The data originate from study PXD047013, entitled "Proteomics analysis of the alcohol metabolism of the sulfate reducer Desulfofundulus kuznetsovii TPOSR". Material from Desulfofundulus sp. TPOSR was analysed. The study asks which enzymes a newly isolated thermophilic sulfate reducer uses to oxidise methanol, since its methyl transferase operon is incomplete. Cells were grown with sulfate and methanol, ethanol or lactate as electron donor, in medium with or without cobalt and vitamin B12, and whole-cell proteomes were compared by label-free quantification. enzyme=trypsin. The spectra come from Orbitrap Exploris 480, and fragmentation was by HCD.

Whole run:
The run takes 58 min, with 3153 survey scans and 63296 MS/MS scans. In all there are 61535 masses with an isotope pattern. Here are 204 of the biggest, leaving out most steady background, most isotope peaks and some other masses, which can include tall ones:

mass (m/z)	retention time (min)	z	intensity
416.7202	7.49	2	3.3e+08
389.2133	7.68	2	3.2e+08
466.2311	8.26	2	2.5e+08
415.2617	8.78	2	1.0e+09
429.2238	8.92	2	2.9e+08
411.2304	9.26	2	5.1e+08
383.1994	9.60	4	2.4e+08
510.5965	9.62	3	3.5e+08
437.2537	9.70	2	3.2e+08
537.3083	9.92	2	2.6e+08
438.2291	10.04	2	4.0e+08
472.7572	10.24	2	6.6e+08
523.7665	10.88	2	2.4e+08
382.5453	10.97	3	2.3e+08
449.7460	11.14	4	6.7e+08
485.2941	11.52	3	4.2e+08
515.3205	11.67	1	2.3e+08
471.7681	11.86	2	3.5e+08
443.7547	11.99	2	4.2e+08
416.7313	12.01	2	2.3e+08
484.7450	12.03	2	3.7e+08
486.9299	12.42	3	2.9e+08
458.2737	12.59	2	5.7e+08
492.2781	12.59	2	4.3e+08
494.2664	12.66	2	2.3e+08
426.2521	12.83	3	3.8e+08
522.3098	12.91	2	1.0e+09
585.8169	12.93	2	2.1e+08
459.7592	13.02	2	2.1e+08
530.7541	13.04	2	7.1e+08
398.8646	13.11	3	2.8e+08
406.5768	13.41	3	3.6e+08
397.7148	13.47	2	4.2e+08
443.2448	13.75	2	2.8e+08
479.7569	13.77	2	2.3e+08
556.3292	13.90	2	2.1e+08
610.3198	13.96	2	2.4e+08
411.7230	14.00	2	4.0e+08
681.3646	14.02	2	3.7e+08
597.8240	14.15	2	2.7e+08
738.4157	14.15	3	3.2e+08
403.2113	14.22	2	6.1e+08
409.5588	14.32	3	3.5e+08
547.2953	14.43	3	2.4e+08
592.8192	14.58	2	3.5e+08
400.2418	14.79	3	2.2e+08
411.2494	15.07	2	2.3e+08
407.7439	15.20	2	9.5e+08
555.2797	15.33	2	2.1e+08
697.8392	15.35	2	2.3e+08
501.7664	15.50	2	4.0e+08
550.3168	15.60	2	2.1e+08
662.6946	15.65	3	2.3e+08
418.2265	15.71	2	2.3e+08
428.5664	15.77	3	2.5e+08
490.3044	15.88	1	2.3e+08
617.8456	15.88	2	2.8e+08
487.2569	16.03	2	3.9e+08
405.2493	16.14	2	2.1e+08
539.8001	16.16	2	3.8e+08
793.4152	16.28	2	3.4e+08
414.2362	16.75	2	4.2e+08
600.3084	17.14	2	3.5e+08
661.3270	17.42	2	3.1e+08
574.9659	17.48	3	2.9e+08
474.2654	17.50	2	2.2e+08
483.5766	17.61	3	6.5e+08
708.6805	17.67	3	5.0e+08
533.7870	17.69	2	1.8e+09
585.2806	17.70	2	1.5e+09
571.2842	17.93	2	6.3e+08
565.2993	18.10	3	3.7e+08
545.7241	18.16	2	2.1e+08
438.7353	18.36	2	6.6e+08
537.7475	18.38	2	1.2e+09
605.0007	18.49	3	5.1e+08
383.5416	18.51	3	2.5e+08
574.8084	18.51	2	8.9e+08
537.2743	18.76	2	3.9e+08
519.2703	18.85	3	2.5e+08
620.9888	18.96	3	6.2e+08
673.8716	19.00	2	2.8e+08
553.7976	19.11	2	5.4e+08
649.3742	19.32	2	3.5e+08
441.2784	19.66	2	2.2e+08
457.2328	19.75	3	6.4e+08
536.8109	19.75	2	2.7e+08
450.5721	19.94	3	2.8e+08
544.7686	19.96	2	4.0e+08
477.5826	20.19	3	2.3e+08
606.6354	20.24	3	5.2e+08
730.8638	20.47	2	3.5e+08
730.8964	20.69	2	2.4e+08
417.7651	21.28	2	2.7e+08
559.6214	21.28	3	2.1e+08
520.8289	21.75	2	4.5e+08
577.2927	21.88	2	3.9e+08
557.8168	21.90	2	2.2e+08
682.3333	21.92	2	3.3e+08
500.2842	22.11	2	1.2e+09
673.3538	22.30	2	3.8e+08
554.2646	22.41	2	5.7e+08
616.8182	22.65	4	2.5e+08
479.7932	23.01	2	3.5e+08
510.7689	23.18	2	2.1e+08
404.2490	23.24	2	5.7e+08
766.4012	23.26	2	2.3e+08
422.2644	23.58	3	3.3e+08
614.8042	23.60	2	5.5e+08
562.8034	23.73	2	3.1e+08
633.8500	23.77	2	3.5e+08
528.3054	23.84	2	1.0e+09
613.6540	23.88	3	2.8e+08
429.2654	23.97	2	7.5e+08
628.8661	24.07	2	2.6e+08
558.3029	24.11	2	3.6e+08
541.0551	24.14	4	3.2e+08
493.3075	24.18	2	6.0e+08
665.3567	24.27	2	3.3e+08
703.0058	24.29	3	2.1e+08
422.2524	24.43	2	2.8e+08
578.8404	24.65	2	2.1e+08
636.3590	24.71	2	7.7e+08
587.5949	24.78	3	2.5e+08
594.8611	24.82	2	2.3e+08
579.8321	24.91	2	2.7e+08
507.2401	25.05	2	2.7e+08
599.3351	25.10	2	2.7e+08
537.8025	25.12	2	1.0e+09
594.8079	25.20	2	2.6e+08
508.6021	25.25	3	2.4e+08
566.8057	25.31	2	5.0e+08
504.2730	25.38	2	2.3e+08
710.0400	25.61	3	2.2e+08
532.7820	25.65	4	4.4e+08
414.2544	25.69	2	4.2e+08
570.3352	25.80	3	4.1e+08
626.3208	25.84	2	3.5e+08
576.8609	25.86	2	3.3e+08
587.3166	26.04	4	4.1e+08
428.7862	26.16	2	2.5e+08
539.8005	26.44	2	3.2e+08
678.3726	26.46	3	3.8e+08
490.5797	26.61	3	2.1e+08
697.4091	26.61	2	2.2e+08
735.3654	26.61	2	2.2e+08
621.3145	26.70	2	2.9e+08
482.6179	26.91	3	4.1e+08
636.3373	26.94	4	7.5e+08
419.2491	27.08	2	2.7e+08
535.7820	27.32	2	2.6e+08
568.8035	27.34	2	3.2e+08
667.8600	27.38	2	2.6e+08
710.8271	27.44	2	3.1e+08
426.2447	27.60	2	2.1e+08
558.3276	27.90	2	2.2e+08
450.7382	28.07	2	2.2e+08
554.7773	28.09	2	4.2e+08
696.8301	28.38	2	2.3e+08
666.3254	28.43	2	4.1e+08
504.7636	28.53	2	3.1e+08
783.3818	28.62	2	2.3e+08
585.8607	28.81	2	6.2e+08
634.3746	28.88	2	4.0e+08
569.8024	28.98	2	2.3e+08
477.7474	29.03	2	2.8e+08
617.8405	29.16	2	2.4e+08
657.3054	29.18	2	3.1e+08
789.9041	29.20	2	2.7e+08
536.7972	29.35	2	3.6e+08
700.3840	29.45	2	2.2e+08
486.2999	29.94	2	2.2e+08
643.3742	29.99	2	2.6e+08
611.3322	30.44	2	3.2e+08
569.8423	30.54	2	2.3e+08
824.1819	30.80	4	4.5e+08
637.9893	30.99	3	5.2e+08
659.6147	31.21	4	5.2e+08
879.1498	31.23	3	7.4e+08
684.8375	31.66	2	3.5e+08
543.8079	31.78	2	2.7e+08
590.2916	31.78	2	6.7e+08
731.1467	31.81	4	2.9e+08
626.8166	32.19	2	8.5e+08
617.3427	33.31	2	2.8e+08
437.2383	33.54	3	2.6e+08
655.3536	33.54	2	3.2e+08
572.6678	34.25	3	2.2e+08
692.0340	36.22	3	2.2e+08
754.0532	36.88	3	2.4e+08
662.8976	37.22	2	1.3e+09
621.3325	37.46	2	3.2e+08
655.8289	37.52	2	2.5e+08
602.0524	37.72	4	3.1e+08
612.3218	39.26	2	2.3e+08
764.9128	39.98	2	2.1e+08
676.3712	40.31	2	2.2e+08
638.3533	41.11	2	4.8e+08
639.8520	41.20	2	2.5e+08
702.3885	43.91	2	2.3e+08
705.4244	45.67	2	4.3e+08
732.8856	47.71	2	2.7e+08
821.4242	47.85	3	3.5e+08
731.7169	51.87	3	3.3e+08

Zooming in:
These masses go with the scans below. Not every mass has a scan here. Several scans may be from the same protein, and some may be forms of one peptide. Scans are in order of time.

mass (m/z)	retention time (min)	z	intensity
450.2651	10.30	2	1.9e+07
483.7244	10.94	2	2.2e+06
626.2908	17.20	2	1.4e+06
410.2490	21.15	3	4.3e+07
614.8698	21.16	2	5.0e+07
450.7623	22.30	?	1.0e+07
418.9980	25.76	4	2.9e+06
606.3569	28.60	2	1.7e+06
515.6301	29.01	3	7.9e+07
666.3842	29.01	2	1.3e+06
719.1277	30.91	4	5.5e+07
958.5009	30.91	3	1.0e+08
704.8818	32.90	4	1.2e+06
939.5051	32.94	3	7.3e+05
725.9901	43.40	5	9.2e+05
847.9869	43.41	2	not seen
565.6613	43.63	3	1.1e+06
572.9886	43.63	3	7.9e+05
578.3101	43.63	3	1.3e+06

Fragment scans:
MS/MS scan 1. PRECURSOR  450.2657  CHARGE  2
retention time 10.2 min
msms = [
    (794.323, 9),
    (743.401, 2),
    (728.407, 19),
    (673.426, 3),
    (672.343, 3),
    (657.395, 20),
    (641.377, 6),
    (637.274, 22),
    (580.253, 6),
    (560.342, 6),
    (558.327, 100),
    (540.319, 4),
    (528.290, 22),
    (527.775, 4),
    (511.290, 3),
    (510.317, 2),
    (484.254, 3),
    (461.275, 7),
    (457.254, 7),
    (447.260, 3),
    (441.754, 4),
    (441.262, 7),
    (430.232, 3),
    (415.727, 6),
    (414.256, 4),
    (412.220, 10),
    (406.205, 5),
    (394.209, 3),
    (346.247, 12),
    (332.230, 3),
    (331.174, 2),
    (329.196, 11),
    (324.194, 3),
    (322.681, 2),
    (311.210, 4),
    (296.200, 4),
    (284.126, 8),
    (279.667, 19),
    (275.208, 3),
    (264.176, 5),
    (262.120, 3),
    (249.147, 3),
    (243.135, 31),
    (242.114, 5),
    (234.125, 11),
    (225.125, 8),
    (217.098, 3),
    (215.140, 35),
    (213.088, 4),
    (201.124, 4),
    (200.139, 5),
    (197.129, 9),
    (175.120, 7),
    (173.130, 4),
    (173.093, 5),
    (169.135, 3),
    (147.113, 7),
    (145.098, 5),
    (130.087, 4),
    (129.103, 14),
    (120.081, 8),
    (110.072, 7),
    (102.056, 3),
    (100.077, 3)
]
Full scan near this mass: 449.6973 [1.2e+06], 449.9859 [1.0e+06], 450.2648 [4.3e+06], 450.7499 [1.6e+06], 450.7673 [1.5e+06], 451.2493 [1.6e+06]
Fragment matches: {"a1": 102.056, "y1-H2O": 129.103, "y1-NH3": 130.087, "y1": 147.113, "internal-VP-CO": 169.135, "internal-VP": 197.129, "internal-AK": 200.139, "internal-PD": 213.088, "a2": 215.140, "b2-H2O": 225.125, "b2": 243.135, "y2": 275.208, "y5^2+": 279.667, "internal-PDA": 284.126, "b3-H2O": 324.194, "y3": 346.247, "internal-PDAK": 412.220, "parent-H2O^2+": 441.262, "parent-NH3^2+": 441.754, "y4": 461.275, "y5-H2O": 540.319, "y5": 558.327, "y6": 657.395}
First choice: ELVPDAKK [0.99]
Protein: Putative ABC transport system substrate-binding protein (SAMN02745219_02680, A0A1M6JRJ3, Desulfofundulus thermosubterraneus)

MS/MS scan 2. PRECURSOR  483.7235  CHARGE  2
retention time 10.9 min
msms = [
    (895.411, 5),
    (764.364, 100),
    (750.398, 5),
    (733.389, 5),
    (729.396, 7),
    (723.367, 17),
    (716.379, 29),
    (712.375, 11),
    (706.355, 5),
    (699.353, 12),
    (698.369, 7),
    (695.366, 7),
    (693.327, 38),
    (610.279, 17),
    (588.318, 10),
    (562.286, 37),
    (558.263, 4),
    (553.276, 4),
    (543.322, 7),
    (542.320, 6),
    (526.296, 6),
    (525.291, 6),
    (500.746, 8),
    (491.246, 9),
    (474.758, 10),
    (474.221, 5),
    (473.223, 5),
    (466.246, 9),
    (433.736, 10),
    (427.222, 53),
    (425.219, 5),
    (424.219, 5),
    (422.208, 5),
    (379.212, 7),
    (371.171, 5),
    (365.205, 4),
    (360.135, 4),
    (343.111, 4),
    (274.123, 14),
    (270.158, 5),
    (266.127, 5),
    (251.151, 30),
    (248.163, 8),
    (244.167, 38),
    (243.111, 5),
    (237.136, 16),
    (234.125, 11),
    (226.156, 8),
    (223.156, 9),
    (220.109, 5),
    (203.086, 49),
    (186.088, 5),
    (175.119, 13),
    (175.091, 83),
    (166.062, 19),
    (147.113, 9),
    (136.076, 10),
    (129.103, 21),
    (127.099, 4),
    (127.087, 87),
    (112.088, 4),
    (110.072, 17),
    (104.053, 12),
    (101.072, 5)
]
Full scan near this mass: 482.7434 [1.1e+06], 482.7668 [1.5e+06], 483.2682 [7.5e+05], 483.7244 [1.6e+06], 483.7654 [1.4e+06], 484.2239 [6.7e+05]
Fragment matches: {"Imm-M": 104.053, "y1-H2O": 129.103, "y1": 147.113, "a2": 175.091, "b2": 203.086, "y2": 248.163, "b3": 274.123, "y4-NH3": 474.221, "y4": 491.246, "y5": 562.286, "y6": 693.327, "y7": 764.364, "y8": 895.411}
First choice: AMAMANETK [0.99]
Protein: Putative ABC transport system substrate-binding protein (SAMN02745219_02680, A0A1M6JRJ3, Desulfofundulus thermosubterraneus)

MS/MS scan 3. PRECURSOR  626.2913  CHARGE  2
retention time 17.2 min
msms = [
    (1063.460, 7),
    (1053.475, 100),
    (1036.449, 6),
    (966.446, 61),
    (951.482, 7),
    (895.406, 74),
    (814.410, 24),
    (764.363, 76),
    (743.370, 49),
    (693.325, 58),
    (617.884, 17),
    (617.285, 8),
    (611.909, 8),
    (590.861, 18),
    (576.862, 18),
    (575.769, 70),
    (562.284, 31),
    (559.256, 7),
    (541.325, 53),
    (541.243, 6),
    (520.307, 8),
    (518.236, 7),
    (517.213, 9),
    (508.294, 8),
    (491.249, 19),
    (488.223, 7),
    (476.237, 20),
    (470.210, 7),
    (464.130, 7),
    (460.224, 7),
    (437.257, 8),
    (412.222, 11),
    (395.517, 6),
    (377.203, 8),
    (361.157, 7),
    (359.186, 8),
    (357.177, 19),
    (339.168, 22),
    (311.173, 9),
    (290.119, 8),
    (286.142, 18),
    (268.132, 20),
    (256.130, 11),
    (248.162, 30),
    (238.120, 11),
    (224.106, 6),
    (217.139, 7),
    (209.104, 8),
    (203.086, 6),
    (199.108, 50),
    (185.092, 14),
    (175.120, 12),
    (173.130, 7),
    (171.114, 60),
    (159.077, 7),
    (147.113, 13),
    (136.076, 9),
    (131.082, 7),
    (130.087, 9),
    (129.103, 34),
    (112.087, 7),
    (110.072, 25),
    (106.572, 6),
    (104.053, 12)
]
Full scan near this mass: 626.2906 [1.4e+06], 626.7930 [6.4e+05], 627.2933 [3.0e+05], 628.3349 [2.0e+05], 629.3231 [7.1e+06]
Relative to scan 2, the neutral mass is about 285.14 Da heavier. Shared peaks include scan 2's y1, y2, y4, y5, y6, y7 and y8. Shifted by that mass: that scan's b2 to 488.223 (b5 here), b3 to 559.256 (b6 here).
Fragment matches: {"Imm-M": 104.053, "y1-H2O": 129.103, "y1-NH3": 130.087, "internal-SA-CO": 131.082, "y1": 147.113, "internal-SA": 159.077, "a2": 171.114, "internal-PS": 185.092, "b2": 199.108, "internal-AM": 203.086, "internal-PSA-H2O": 238.120, "y2": 248.162, "internal-PSA": 256.130, "b3-H2O": 268.132, "b3": 286.142, "internal-SAM": 290.119, "b4-H2O": 339.168, "b4": 357.177, "internal-SAMA": 361.157, "y3": 377.203, "a5": 460.224, "b5-H2O": 470.210, "b5": 488.223, "y4": 491.249, "y10-H2O^2+": 518.236, "b6-H2O": 541.243, "b6": 559.256, "y5": 562.284, "y11^2+": 575.769, "parent-H2O^2+": 617.285, "y6": 693.325, "y7": 764.363, "y8": 895.406, "y9": 966.446, "y10-NH3": 1036.449, "y10": 1053.475}
First choice: TPSAMAMANETK [0.99]
Protein: Putative ABC transport system substrate-binding protein (SAMN02745219_02680, A0A1M6JRJ3, Desulfofundulus thermosubterraneus)

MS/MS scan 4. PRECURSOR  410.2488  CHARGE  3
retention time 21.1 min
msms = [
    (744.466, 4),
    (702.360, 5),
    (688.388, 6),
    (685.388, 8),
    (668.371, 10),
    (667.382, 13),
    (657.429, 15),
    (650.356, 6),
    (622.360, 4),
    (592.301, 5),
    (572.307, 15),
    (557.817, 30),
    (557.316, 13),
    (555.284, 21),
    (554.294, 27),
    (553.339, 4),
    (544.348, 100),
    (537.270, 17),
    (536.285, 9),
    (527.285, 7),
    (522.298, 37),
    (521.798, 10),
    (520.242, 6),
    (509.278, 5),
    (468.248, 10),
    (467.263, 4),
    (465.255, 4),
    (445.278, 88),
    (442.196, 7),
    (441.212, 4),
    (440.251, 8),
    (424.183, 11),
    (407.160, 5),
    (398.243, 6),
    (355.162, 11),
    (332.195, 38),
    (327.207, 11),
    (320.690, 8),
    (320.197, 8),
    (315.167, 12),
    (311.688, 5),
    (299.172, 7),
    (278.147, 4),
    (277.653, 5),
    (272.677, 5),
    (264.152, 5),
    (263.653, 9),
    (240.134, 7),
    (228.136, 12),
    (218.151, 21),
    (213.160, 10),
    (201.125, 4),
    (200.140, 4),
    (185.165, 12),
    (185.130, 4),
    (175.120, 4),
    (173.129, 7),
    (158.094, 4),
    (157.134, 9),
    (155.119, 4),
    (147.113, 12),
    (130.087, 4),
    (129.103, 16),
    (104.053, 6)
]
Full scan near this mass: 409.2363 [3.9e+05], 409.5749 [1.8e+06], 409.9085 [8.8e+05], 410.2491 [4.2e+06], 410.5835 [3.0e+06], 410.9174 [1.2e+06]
Fragment matches: {"y1-H2O": 129.103, "y1-NH3": 130.087, "y1": 147.113, "internal-IV-CO": 185.165, "y2-H2O": 200.140, "y2-NH3": 201.125, "internal-IV": 213.160, "y2": 218.151, "internal-LN": 228.136, "b2-NH3": 240.134, "y5^2+": 272.677, "b5-H2O^2+": 277.653, "b5-NH3^2+": 278.147, "internal-LNA": 299.172, "y3-NH3": 315.167, "y3": 332.195, "b3-NH3": 355.162, "internal-VLNA": 398.243, "y4": 445.278, "b4-H2O": 467.263, "b4-NH3": 468.248, "y5": 544.348, "b5-H2O": 554.294, "b5-NH3": 555.284, "b5": 572.307, "y6": 657.429, "b6-H2O": 667.382, "b6": 685.388, "y7": 744.466}
First choice: QKDLSIVLNAK [0.99]
Protein: Putative ABC transport system substrate-binding protein (SAMN02745219_02680, A0A1M6JRJ3, Desulfofundulus thermosubterraneus)

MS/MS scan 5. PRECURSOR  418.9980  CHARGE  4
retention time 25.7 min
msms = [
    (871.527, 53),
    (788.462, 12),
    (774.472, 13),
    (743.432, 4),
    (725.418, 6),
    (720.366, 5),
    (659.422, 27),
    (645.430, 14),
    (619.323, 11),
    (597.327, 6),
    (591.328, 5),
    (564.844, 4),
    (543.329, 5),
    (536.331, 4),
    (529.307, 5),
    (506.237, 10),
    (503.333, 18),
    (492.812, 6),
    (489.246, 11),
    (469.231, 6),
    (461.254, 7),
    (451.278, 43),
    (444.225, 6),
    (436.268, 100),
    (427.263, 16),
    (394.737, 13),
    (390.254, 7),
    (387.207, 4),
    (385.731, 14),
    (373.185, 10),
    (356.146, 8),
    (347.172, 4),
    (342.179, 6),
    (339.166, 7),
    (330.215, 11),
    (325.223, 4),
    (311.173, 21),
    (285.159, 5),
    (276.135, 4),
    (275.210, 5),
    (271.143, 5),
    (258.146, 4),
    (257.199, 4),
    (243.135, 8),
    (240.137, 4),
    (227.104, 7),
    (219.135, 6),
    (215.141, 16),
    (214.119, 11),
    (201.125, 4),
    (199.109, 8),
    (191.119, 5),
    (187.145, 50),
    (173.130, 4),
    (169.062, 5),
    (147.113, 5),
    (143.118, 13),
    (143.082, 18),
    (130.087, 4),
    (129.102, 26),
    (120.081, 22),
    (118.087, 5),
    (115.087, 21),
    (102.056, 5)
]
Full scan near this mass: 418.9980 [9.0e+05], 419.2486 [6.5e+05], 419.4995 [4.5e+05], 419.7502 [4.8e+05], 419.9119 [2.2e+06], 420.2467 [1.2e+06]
Fragment matches: {"Imm-E": 102.056, "a2": 115.087, "Imm-F": 120.081, "y1-H2O": 129.102, "y1-NH3": 130.087, "b2": 143.082, "y1": 147.113, "b3": 214.119, "internal-GVT-H2O": 240.137, "y2-H2O": 257.199, "internal-GVT": 258.146, "y2": 275.210, "internal-AFG": 276.135, "b4": 285.159, "internal-AAFG": 347.172, "internal-PEE": 356.146, "y7-H2O^2+": 427.263, "y7^2+": 436.268, "a6": 461.254, "internal-IPEE": 469.231, "b6": 489.246, "y8^2+": 492.812, "y9^2+": 543.329, "internal-PEELK": 597.327, "y5": 645.430, "internal-PEELKK": 725.418, "y6": 774.472, "y7": 871.527}
First choice: AAAAFGVTIPEELKKK [0.99]
Protein: Putative ABC transport system substrate-binding protein (SAMN02745219_02680, A0A1M6JRJ3, Desulfofundulus thermosubterraneus)

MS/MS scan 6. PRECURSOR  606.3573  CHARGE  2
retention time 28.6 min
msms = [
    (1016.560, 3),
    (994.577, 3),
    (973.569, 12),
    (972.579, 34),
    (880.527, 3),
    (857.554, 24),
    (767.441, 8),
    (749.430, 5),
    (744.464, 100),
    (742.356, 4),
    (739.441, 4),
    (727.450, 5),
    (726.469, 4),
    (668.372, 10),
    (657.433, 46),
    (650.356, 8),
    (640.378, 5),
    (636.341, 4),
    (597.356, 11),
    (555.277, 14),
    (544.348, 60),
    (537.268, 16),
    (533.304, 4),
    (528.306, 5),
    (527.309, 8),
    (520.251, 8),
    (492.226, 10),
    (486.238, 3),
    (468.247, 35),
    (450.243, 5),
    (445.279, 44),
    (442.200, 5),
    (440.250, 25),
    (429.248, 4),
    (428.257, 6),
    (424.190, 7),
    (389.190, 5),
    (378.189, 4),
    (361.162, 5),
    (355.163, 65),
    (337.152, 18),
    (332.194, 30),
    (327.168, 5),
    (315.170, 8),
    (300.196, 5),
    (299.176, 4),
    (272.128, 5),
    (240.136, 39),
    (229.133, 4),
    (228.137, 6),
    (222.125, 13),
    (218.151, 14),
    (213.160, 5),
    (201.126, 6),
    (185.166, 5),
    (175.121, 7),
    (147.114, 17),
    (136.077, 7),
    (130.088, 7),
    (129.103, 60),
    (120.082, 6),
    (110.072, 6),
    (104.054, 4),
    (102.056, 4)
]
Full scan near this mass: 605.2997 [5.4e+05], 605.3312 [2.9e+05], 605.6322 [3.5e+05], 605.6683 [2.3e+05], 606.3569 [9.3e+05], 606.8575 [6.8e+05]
Against scan 4, the neutral mass is about 17.02 Da lighter. The peaks in common include scan 4's y1, y2, y3, y4, y5, y6 and y7. Shifted by that mass: that scan's b5 to 555.277.
Fragment matches: {"y1-H2O": 129.103, "y1-NH3": 130.088, "y1": 147.114, "internal-IV-CO": 185.166, "y2-NH3": 201.126, "internal-IV": 213.160, "y2": 218.151, "b2-H2O": 222.125, "internal-LN": 228.137, "b2": 240.136, "internal-SIV": 300.196, "y3-NH3": 315.170, "a3": 327.168, "y3": 332.194, "b3-H2O": 337.152, "b3": 355.163, "y4-NH3": 428.257, "a4": 440.250, "y4": 445.279, "b4": 468.247, "b10^2+": 533.304, "b5-H2O": 537.268, "y5": 544.348, "b5": 555.277, "parent-H2O^2+": 597.356, "b6-H2O": 650.356, "y6": 657.433, "a7": 739.441, "y7": 744.464, "b7-H2O": 749.430, "b7": 767.441, "y8": 857.554, "b8": 880.527, "y9": 972.579}
First choice: (-17.03)-QKDLSIVLNAK [0.99]
Protein: Putative ABC transport system substrate-binding protein (SAMN02745219_02680, A0A1M6JRJ3, Desulfofundulus thermosubterraneus)

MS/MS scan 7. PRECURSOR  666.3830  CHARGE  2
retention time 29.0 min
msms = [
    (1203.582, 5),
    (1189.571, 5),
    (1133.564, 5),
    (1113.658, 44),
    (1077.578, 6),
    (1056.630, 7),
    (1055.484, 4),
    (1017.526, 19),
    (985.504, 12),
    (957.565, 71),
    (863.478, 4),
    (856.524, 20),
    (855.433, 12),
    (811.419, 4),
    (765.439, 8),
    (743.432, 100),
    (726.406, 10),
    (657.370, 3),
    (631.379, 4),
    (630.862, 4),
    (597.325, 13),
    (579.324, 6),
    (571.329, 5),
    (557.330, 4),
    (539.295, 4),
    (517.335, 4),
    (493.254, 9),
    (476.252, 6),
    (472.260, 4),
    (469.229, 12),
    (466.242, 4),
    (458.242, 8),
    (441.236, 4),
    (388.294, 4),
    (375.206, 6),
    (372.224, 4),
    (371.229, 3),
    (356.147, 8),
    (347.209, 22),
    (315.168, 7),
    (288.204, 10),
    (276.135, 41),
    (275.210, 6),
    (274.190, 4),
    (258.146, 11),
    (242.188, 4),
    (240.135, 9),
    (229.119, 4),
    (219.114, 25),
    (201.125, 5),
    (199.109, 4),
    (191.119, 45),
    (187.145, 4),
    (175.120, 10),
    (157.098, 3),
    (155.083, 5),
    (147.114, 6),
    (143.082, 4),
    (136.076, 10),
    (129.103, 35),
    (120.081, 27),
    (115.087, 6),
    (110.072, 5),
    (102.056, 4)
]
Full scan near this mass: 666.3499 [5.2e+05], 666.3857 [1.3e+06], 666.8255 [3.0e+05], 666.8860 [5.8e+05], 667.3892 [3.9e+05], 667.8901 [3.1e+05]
Fragment matches: {"Imm-E": 102.056, "Imm-F": 120.081, "y1-H2O": 129.103, "y1": 147.114, "internal-GV": 157.098, "a2": 191.119, "internal-VT": 201.125, "b2": 219.114, "internal-GVT-H2O": 240.135, "internal-LK": 242.188, "internal-GVT": 258.146, "y2": 275.210, "b3": 276.135, "a4": 347.209, "internal-PEE": 356.147, "internal-ELK": 371.229, "y6^2+": 372.224, "b4": 375.206, "y3": 388.294, "internal-TIPE": 441.236, "b5-H2O": 458.242, "internal-IPEE": 469.229, "b5": 476.252, "y4": 517.335, "y10^2+": 557.330, "b6-H2O": 571.329, "internal-PEELK": 597.325, "y11^2+": 630.862, "parent-H2O^2+": 657.370, "y6-NH3": 726.406, "y6": 743.432, "y7": 856.524, "y8": 957.565, "y9": 1056.630, "y10": 1113.658}
First choice: AFGVTIPEELKK [0.99]
Protein: Putative ABC transport system substrate-binding protein (SAMN02745219_02680, A0A1M6JRJ3, Desulfofundulus thermosubterraneus)

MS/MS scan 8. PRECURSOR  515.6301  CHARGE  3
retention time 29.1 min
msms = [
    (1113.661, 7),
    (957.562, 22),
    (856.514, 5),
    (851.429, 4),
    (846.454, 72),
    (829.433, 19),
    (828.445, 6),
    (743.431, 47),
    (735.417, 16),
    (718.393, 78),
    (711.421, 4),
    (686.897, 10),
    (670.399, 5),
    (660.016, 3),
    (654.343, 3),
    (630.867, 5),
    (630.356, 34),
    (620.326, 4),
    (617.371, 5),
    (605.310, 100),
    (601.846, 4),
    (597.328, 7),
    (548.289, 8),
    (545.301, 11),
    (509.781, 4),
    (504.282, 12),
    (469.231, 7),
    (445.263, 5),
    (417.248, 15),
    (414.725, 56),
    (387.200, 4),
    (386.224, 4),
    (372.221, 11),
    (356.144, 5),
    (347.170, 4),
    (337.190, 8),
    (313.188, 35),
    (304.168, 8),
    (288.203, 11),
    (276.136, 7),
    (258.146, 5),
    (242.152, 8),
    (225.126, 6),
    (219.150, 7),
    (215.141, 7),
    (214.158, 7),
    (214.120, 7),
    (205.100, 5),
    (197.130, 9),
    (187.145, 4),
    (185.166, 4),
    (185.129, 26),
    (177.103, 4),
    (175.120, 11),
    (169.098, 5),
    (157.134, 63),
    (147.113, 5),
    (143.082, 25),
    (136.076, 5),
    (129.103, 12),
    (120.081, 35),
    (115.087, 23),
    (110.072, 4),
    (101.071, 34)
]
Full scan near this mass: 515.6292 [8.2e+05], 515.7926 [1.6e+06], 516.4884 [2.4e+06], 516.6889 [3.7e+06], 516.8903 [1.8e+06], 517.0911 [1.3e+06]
Relative to scan 5, this peptide measures about 128.09 Da lighter. Recurring here: that scan's b2, b3 and y1. Shifted by that mass, divided by the ion's charge: scan 5's y7 to 743.431 (y6 here), y7^2+ to 372.221 (y6^2+ here).
Fragment matches: {"a2": 115.087, "Imm-F": 120.081, "y1-H2O": 129.103, "b2": 143.082, "y1": 147.113, "b3": 214.120, "y6^2+": 372.221, "y11^2+": 630.867, "y6": 743.431, "y7": 856.514, "y8": 957.562, "y10": 1113.661}
First choice: AAAAFGVTIPEELKK [0.99]
Protein: Putative ABC transport system substrate-binding protein (SAMN02745219_02680, A0A1M6JRJ3, Desulfofundulus thermosubterraneus)
Probably co-isolated: AIQLGMELR (2+, m/z 515.79): y1 175.120, b2 185.129, y2 288.203, b3 313.188, y3 417.248, y4 548.289, y5 605.310, y6 718.393, y7 846.454

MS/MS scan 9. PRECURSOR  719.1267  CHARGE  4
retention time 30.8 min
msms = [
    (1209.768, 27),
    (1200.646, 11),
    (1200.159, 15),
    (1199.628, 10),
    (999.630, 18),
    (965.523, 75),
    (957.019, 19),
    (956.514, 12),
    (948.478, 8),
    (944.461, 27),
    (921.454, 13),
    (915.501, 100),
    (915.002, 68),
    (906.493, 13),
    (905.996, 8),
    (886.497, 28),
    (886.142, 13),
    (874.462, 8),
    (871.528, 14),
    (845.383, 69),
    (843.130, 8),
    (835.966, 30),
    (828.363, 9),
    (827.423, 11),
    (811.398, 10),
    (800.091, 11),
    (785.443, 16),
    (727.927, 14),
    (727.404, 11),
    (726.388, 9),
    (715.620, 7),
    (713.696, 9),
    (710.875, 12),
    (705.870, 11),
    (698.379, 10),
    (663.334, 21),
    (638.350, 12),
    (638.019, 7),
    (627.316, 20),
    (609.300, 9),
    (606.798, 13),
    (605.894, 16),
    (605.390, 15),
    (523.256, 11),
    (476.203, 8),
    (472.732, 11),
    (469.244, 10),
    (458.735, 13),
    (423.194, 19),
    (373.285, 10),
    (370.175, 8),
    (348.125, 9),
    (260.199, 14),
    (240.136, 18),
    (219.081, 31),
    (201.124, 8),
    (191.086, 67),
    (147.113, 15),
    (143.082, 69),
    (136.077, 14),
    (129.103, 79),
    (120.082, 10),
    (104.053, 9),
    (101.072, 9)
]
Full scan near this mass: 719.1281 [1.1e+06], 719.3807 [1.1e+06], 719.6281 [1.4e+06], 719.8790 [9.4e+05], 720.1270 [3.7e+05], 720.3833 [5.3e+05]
Fragment matches: {"Imm-Q": 101.072, "Imm-M": 104.053, "y1-H2O": 129.103, "y1": 147.113, "a2": 191.086, "internal-VT": 201.124, "b2": 219.081, "y2": 260.199, "b3": 348.125, "internal-PGTN": 370.175, "y3": 373.285, "b8^2+": 423.194, "internal-PGTNV": 469.244, "b9^2+": 472.732, "b10^2+": 523.256, "y10^2+": 605.390, "y10^2+ iso1": 605.894, "y12^2+": 727.927, "y13^2+": 785.443, "y22^3+": 800.091, "b8-NH3": 828.363, "y14^2+": 835.966, "b8": 845.383, "y7": 871.528, "y15^2+": 886.497, "y16-H2O^2+": 905.996, "y16-NH3^2+": 906.493, "y16^2+": 915.002, "y16^2+ iso1": 915.501, "b9": 944.461, "y17-H2O^2+": 956.514, "y17-NH3^2+": 957.019, "y17^2+": 965.523, "y8": 999.630, "y22^2+": 1199.628, "y10": 1209.768}
First choice: SMEKPGTNVTGTTDMNPIKEQLQLLK [0.99]
Protein: Putative ABC transport system substrate-binding protein (SAMN02745219_02680, A0A1M6JRJ3, Desulfofundulus thermosubterraneus)

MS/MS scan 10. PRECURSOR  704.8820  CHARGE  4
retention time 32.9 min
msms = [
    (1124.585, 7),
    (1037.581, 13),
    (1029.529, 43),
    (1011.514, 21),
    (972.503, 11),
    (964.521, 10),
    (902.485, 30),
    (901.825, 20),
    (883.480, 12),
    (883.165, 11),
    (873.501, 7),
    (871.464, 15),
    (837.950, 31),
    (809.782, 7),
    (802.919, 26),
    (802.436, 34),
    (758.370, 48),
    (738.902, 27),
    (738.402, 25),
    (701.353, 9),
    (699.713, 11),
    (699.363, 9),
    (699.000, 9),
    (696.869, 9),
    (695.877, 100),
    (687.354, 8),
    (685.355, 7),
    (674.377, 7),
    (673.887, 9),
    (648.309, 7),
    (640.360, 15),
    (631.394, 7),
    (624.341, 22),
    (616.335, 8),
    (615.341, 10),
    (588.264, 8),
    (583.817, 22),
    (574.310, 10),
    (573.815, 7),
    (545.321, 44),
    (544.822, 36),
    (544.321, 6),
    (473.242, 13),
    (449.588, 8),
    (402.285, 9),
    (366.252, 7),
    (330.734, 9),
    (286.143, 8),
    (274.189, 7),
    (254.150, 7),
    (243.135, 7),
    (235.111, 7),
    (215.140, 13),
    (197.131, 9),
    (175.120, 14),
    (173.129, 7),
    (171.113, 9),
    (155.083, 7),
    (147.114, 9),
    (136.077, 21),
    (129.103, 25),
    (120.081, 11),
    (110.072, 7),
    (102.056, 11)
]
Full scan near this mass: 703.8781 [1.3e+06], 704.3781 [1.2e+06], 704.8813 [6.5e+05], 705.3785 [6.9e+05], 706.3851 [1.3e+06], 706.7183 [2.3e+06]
Fragment matches: {"Imm-E": 102.056, "Imm-H": 110.072, "y1-H2O": 129.103, "Imm-Y": 136.077, "y1": 147.114, "internal-GID": 286.143, "b13^3+": 449.588, "y3": 473.242, "b11^2+": 573.815, "y4": 588.264, "b12-H2O^2+": 615.341, "b12^2+": 624.341, "b13^2+": 673.887, "y5": 701.353, "b14^2+": 738.402, "b14^2+ iso1": 738.902, "y6": 758.370, "b16^2+": 802.436, "b17^2+": 837.950, "y7": 871.464, "b20-H2O^2+": 964.521, "y8": 972.503, "y9-H2O": 1011.514, "y9": 1029.529, "y10-H2O": 1124.585}
First choice: HKLPVIAGESNTVEAGALGTIGIDYYK [0.99]
Protein: Putative ABC transport system substrate-binding protein (SAMN02745219_02680, A0A1M6JRJ3, Desulfofundulus thermosubterraneus)

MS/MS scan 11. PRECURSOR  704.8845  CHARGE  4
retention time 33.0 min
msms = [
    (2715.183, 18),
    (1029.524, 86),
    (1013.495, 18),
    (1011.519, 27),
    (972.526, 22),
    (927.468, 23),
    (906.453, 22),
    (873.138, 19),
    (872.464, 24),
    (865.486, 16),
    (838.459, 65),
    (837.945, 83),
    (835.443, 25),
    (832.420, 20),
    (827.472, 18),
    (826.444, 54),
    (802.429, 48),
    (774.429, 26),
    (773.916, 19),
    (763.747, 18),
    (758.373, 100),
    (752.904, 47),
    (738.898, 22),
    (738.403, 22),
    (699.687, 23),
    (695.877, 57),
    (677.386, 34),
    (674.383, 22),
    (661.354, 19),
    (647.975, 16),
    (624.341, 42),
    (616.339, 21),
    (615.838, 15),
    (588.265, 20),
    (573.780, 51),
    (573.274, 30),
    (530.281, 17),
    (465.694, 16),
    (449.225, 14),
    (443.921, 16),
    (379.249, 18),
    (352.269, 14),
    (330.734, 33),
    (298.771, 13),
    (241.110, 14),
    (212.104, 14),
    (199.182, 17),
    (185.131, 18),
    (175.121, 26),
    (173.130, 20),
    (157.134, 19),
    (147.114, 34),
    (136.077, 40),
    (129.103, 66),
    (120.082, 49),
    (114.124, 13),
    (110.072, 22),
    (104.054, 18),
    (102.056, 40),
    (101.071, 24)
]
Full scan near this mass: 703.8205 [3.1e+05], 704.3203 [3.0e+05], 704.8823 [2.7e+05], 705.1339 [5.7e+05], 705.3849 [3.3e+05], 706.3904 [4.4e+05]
The same precursor as scan 10 and at about the same time. Shared peaks include scan 10's b12^2+, b14^2+, b16^2+, b17^2+, y1, y4, y6 and y9.
Fragment matches: {"Imm-E": 102.056, "Imm-H": 110.072, "y1-H2O": 129.103, "Imm-Y": 136.077, "y1": 147.114, "b3": 379.249, "y4": 588.265, "b12-NH3^2+": 615.838, "b12-NH3^2+ iso1": 616.339, "b12^2+": 624.341, "b14^2+": 738.403, "b14^2+ iso1": 738.898, "y6": 758.373, "b15^2+": 773.916, "b16^2+": 802.429, "b17^2+": 837.945, "y18-H2O^2+": 927.468, "y9-H2O": 1011.519, "y9": 1029.524}
First choice: HKLPVIAGESNTVEAGALGTIGIDYYK [0.90]
Protein: Putative ABC transport system substrate-binding protein (SAMN02745219_02680, A0A1M6JRJ3, Desulfofundulus thermosubterraneus)

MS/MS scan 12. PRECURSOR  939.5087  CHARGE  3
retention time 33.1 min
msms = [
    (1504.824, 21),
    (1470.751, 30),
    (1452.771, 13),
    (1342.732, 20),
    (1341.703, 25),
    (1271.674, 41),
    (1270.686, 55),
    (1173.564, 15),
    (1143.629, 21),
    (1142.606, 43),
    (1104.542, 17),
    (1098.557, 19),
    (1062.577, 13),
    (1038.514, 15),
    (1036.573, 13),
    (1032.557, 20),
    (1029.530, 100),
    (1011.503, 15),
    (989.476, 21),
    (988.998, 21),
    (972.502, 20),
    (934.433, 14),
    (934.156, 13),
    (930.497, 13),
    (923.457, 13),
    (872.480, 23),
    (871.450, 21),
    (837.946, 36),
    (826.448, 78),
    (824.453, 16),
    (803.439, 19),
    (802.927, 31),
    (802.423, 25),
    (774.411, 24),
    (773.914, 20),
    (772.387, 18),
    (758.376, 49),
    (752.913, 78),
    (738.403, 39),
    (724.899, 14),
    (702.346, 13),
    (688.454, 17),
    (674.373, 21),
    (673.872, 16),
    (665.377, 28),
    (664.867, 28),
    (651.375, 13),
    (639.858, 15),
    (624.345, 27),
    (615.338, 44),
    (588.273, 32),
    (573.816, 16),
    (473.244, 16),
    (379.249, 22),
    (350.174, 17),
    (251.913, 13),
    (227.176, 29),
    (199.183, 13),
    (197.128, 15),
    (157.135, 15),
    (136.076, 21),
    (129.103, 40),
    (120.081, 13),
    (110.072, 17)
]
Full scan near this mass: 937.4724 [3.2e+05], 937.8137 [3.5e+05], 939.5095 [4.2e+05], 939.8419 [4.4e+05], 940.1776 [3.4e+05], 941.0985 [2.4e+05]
Same neutral mass as scan 11, at another charge and at about the same time. Shared peaks include that scan's b12^2+, b14^2+, b15^2+, b16^2+, b17^2+, y4, y6 and y9.
Fragment matches: {"Imm-H": 110.072, "y1-H2O": 129.103, "Imm-Y": 136.076, "internal-PV": 197.128, "b3": 379.249, "y3": 473.244, "b11^2+": 573.816, "y4": 588.273, "b12-H2O^2+": 615.338, "b12^2+": 624.345, "b13-H2O^2+": 664.867, "b13^2+": 673.872, "b13^2+ iso1": 674.373, "b6": 688.454, "b14^2+": 738.403, "y6": 758.376, "b15^2+": 773.914, "b15^2+ iso1": 774.411, "b16^2+": 802.423, "b16^2+ iso1": 802.927, "b17^2+": 837.946, "y7": 871.450, "y8": 972.502, "y9-H2O": 1011.503, "y9": 1029.530, "y10": 1142.606, "y12": 1270.686, "y13": 1341.703, "y14": 1470.751}
First choice: HKLPVIAGESNTVEAGALGTIGIDYYK [0.90]
Protein: Putative ABC transport system substrate-binding protein (SAMN02745219_02680, A0A1M6JRJ3, Desulfofundulus thermosubterraneus)

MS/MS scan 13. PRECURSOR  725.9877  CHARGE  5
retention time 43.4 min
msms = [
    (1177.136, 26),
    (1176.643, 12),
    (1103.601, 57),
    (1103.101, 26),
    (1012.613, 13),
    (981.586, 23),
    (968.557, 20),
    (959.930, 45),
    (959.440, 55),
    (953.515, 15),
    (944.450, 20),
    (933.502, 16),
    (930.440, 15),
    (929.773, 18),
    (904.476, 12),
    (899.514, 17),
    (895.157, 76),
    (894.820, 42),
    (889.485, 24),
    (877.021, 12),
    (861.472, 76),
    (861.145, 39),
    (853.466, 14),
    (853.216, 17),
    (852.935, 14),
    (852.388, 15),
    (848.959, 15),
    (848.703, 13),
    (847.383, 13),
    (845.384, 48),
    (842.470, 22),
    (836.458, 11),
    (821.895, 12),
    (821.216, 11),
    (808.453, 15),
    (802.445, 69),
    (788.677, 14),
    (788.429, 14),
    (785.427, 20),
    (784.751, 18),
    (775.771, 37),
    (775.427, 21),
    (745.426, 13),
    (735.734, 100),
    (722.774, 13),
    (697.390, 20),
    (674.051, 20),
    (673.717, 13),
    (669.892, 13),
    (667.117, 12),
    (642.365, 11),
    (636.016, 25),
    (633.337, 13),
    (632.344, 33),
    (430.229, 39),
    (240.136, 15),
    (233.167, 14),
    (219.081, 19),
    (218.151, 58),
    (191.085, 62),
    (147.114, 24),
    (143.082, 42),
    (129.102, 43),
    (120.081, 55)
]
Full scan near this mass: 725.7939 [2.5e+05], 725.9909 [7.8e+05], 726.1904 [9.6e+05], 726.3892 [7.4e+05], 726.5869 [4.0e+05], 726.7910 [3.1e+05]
Compared with scan 9, this peptide measures about 752.42 Da heavier. Recurring here: scan 9's b2, b8, b9 and y1. Moved by the same mass, divided by the ion's charge: scan 9's y2 to 1012.613 (y9 here), y10^2+ to 981.586 (y17^2+ here).
Fragment matches: {"y1-H2O": 129.102, "y1": 147.114, "a2": 191.085, "y2": 218.151, "b2": 219.081, "y4": 430.229, "y21^3+": 808.453, "b8": 845.384, "y23^3+": 861.145, "y23^3+ iso1": 861.472, "y24^3+": 894.820, "y24^3+ iso1": 895.157, "y8": 899.514, "b9": 944.450, "y17^2+": 981.586, "y9": 1012.613}
First choice: SMEKPGTNVTGTTDMNPIKEQLQLLKELVPDAK [0.90]
Protein: Putative ABC transport system substrate-binding protein (SAMN02745219_02680, A0A1M6JRJ3, Desulfofundulus thermosubterraneus)

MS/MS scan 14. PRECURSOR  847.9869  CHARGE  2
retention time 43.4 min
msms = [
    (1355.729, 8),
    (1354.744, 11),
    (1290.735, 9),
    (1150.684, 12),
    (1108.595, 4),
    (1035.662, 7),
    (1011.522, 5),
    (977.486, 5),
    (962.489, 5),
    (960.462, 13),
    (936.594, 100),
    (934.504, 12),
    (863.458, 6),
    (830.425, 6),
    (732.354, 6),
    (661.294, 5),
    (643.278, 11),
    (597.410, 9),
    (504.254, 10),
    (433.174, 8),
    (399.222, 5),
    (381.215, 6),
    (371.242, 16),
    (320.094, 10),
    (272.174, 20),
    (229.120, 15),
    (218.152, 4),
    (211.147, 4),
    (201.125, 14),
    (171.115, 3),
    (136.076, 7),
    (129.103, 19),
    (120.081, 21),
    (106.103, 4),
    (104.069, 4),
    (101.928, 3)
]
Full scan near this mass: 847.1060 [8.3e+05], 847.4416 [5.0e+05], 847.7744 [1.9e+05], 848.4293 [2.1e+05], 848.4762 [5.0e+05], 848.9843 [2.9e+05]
Fragment matches: {"y1-H2O": 129.103, "a2": 201.125, "y2": 218.152, "b2": 229.120, "b9": 936.594}
First choice: DIPILITAVTDPVEAK [0.60]
Protein: Putative ABC transport system substrate-binding protein (SAMN02745219_02680, A0A1M6JRJ3, Desulfofundulus thermosubterraneus), if the peptide is right
Probably co-isolated: EVLGM(+15.99)DVPLELIVPR (2+, m/z 848.48): y2 272.174, y3 371.242, b4 399.222, y5 597.410, y9 1035.662, y10 1150.684, y12 1354.744

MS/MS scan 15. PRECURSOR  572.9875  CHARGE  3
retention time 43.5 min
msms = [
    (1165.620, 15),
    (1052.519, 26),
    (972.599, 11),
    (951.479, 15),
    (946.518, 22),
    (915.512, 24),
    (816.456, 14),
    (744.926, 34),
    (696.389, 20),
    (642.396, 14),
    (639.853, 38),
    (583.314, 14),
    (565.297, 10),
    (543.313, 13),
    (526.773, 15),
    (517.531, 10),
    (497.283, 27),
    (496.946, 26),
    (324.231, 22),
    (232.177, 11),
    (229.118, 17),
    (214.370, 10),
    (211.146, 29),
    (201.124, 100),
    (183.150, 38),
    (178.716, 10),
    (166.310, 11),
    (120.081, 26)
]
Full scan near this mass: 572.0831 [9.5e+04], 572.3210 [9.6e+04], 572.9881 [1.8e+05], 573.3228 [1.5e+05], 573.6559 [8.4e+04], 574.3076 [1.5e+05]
Fragment matches: {"internal-IP-CO": 183.150, "a2": 201.124, "internal-IP": 211.146, "b2": 229.118, "internal-IPI": 324.231, "y14^3+": 496.946, "y14^3+ iso1": 497.283, "y10^2+": 526.773, "y5": 543.313, "y11^2+": 583.314, "y12^2+": 639.853, "y13^2+": 696.389, "y14^2+": 744.926, "y9": 951.479, "y10": 1052.519, "y11": 1165.620}
First choice: DIPILITAVTDPVEAK and a sodium ion in place of a proton (+21.982 Da), position not fixed by the fragments [0.40]
Protein: Putative ABC transport system substrate-binding protein (SAMN02745219_02680, A0A1M6JRJ3, Desulfofundulus thermosubterraneus), if the peptide is right

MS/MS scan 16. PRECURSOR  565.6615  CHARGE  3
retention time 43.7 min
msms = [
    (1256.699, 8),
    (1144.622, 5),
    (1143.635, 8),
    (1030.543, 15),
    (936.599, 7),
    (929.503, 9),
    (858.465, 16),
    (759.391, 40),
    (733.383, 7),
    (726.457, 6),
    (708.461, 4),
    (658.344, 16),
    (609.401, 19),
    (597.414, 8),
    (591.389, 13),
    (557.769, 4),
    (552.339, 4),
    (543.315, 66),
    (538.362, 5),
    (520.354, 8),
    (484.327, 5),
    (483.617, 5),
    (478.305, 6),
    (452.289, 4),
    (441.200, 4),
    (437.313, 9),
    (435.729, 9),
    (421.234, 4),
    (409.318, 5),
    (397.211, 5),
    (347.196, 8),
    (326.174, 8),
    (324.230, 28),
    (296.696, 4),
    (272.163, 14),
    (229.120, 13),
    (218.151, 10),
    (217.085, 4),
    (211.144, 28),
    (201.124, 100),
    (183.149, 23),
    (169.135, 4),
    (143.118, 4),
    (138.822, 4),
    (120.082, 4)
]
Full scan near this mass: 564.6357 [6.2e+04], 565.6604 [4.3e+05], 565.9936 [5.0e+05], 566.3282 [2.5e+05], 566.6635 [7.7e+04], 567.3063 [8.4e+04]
Fragment matches: {"internal-IP-CO": 183.149, "a2": 201.124, "internal-IP": 211.144, "internal-TD": 217.085, "y2": 218.151, "b2": 229.120, "y5^2+": 272.163, "internal-IPI": 324.230, "b3": 326.174, "y3": 347.196, "internal-PVEA": 397.211, "internal-IPIL": 437.313, "internal-DPVE": 441.200, "internal-PILIT": 538.362, "y5": 543.315, "b5": 552.339, "internal-PILITA": 609.401, "y6": 658.344, "y7": 759.391, "y8": 858.465, "y9": 929.503, "b9": 936.599, "y10": 1030.543, "y11": 1143.635, "y12": 1256.699}
First choice: DIPILITAVTDPVEAK [0.99]
Protein: Putative ABC transport system substrate-binding protein (SAMN02745219_02680, A0A1M6JRJ3, Desulfofundulus thermosubterraneus)

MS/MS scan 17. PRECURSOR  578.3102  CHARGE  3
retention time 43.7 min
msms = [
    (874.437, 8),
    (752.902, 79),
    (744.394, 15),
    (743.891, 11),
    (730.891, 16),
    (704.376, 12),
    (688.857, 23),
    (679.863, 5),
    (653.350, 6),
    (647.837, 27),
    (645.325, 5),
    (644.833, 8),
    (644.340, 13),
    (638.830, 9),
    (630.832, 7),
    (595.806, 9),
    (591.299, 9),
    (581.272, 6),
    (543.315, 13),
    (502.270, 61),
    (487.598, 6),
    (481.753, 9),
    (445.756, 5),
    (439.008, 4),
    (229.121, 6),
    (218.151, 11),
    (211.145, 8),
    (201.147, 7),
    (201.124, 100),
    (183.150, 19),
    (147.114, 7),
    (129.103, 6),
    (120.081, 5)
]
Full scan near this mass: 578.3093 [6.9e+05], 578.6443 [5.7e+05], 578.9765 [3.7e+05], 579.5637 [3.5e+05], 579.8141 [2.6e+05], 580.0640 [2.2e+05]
Fragment matches: {"y1-H2O": 129.103, "y1": 147.114, "internal-IP-CO": 183.150, "a2": 201.124, "internal-IP": 211.145, "y2": 218.151, "b2": 229.121, "y14^3+": 502.270, "y5": 543.315, "y11^2+": 591.299, "y12-H2O^2+": 638.830, "y12^2+": 647.837, "y13^2+": 704.376, "y14-H2O^2+": 743.891, "y14-NH3^2+": 744.394, "y14^2+": 752.902}
First choice: DIPILITAVTDPVEAK plus a calcium ion in place of two protons (+37.947 Da), site not determined [0.40]
Protein: Putative ABC transport system substrate-binding protein (SAMN02745219_02680, A0A1M6JRJ3, Desulfofundulus thermosubterraneus), if the peptide is right

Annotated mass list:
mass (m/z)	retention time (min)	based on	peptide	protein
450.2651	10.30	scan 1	ELVPDAKK	Putative ABC transport system substrate-binding protein (A0A1M6JRJ3)
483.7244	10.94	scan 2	AMAMANETK	Putative ABC transport system substrate-binding protein (A0A1M6JRJ3)
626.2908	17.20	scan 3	TPSAMAMANETK	Putative ABC transport system substrate-binding protein (A0A1M6JRJ3)
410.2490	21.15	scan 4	QKDLSIVLNAK	Putative ABC transport system substrate-binding protein (A0A1M6JRJ3)
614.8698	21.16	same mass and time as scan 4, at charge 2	QKDLSIVLNAK	Putative ABC transport system substrate-binding protein (A0A1M6JRJ3)
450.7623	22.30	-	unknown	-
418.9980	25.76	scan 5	AAAAFGVTIPEELKKK	Putative ABC transport system substrate-binding protein (A0A1M6JRJ3)
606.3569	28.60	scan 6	(-17.03)-QKDLSIVLNAK	Putative ABC transport system substrate-binding protein (A0A1M6JRJ3)
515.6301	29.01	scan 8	AAAAFGVTIPEELKK	Putative ABC transport system substrate-binding protein (A0A1M6JRJ3)
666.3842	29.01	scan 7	AFGVTIPEELKK	Putative ABC transport system substrate-binding protein (A0A1M6JRJ3)
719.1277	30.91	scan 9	SMEKPGTNVTGTTDMNPIKEQLQLLK	Putative ABC transport system substrate-binding protein (A0A1M6JRJ3)
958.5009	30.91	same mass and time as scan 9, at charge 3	SMEKPGTNVTGTTDMNPIKEQLQLLK	Putative ABC transport system substrate-binding protein (A0A1M6JRJ3)
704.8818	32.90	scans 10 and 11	HKLPVIAGESNTVEAGALGTIGIDYYK	Putative ABC transport system substrate-binding protein (A0A1M6JRJ3)
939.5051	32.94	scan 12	HKLPVIAGESNTVEAGALGTIGIDYYK	Putative ABC transport system substrate-binding protein (A0A1M6JRJ3)
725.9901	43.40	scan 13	SMEKPGTNVTGTTDMNPIKEQLQLLKELVPDAK	Putative ABC transport system substrate-binding protein (A0A1M6JRJ3)
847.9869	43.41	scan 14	DIPILITAVTDPVEAK (uncertain)	Putative ABC transport system substrate-binding protein (A0A1M6JRJ3), if the peptide is right
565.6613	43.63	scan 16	DIPILITAVTDPVEAK	Putative ABC transport system substrate-binding protein (A0A1M6JRJ3)
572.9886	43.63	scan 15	DIPILITAVTDPVEAK with a sodium ion in place of a proton (+21.982 Da) (unlocalised) (only a guess)	Putative ABC transport system substrate-binding protein (A0A1M6JRJ3), if the peptide is right
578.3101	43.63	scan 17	DIPILITAVTDPVEAK, carrying a calcium ion in place of two protons (+37.947 Da) at an undetermined site (only a guess)	Putative ABC transport system substrate-binding protein (A0A1M6JRJ3), if the peptide is right

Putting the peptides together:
- Scans 1, 2, 3, 4, 5, 6, 7, 8, 9, 10, 11, 12, 13 and 16: 11 peptides of Putative ABC transport system substrate-binding protein (SAMN02745219_02680, A0A1M6JRJ3, Desulfofundulus thermosubterraneus). These scans cover residues 105-132, 136-169, 246-272 and 298-324 of its 330 residues. Scans 14, 15 and 17 may belong here too.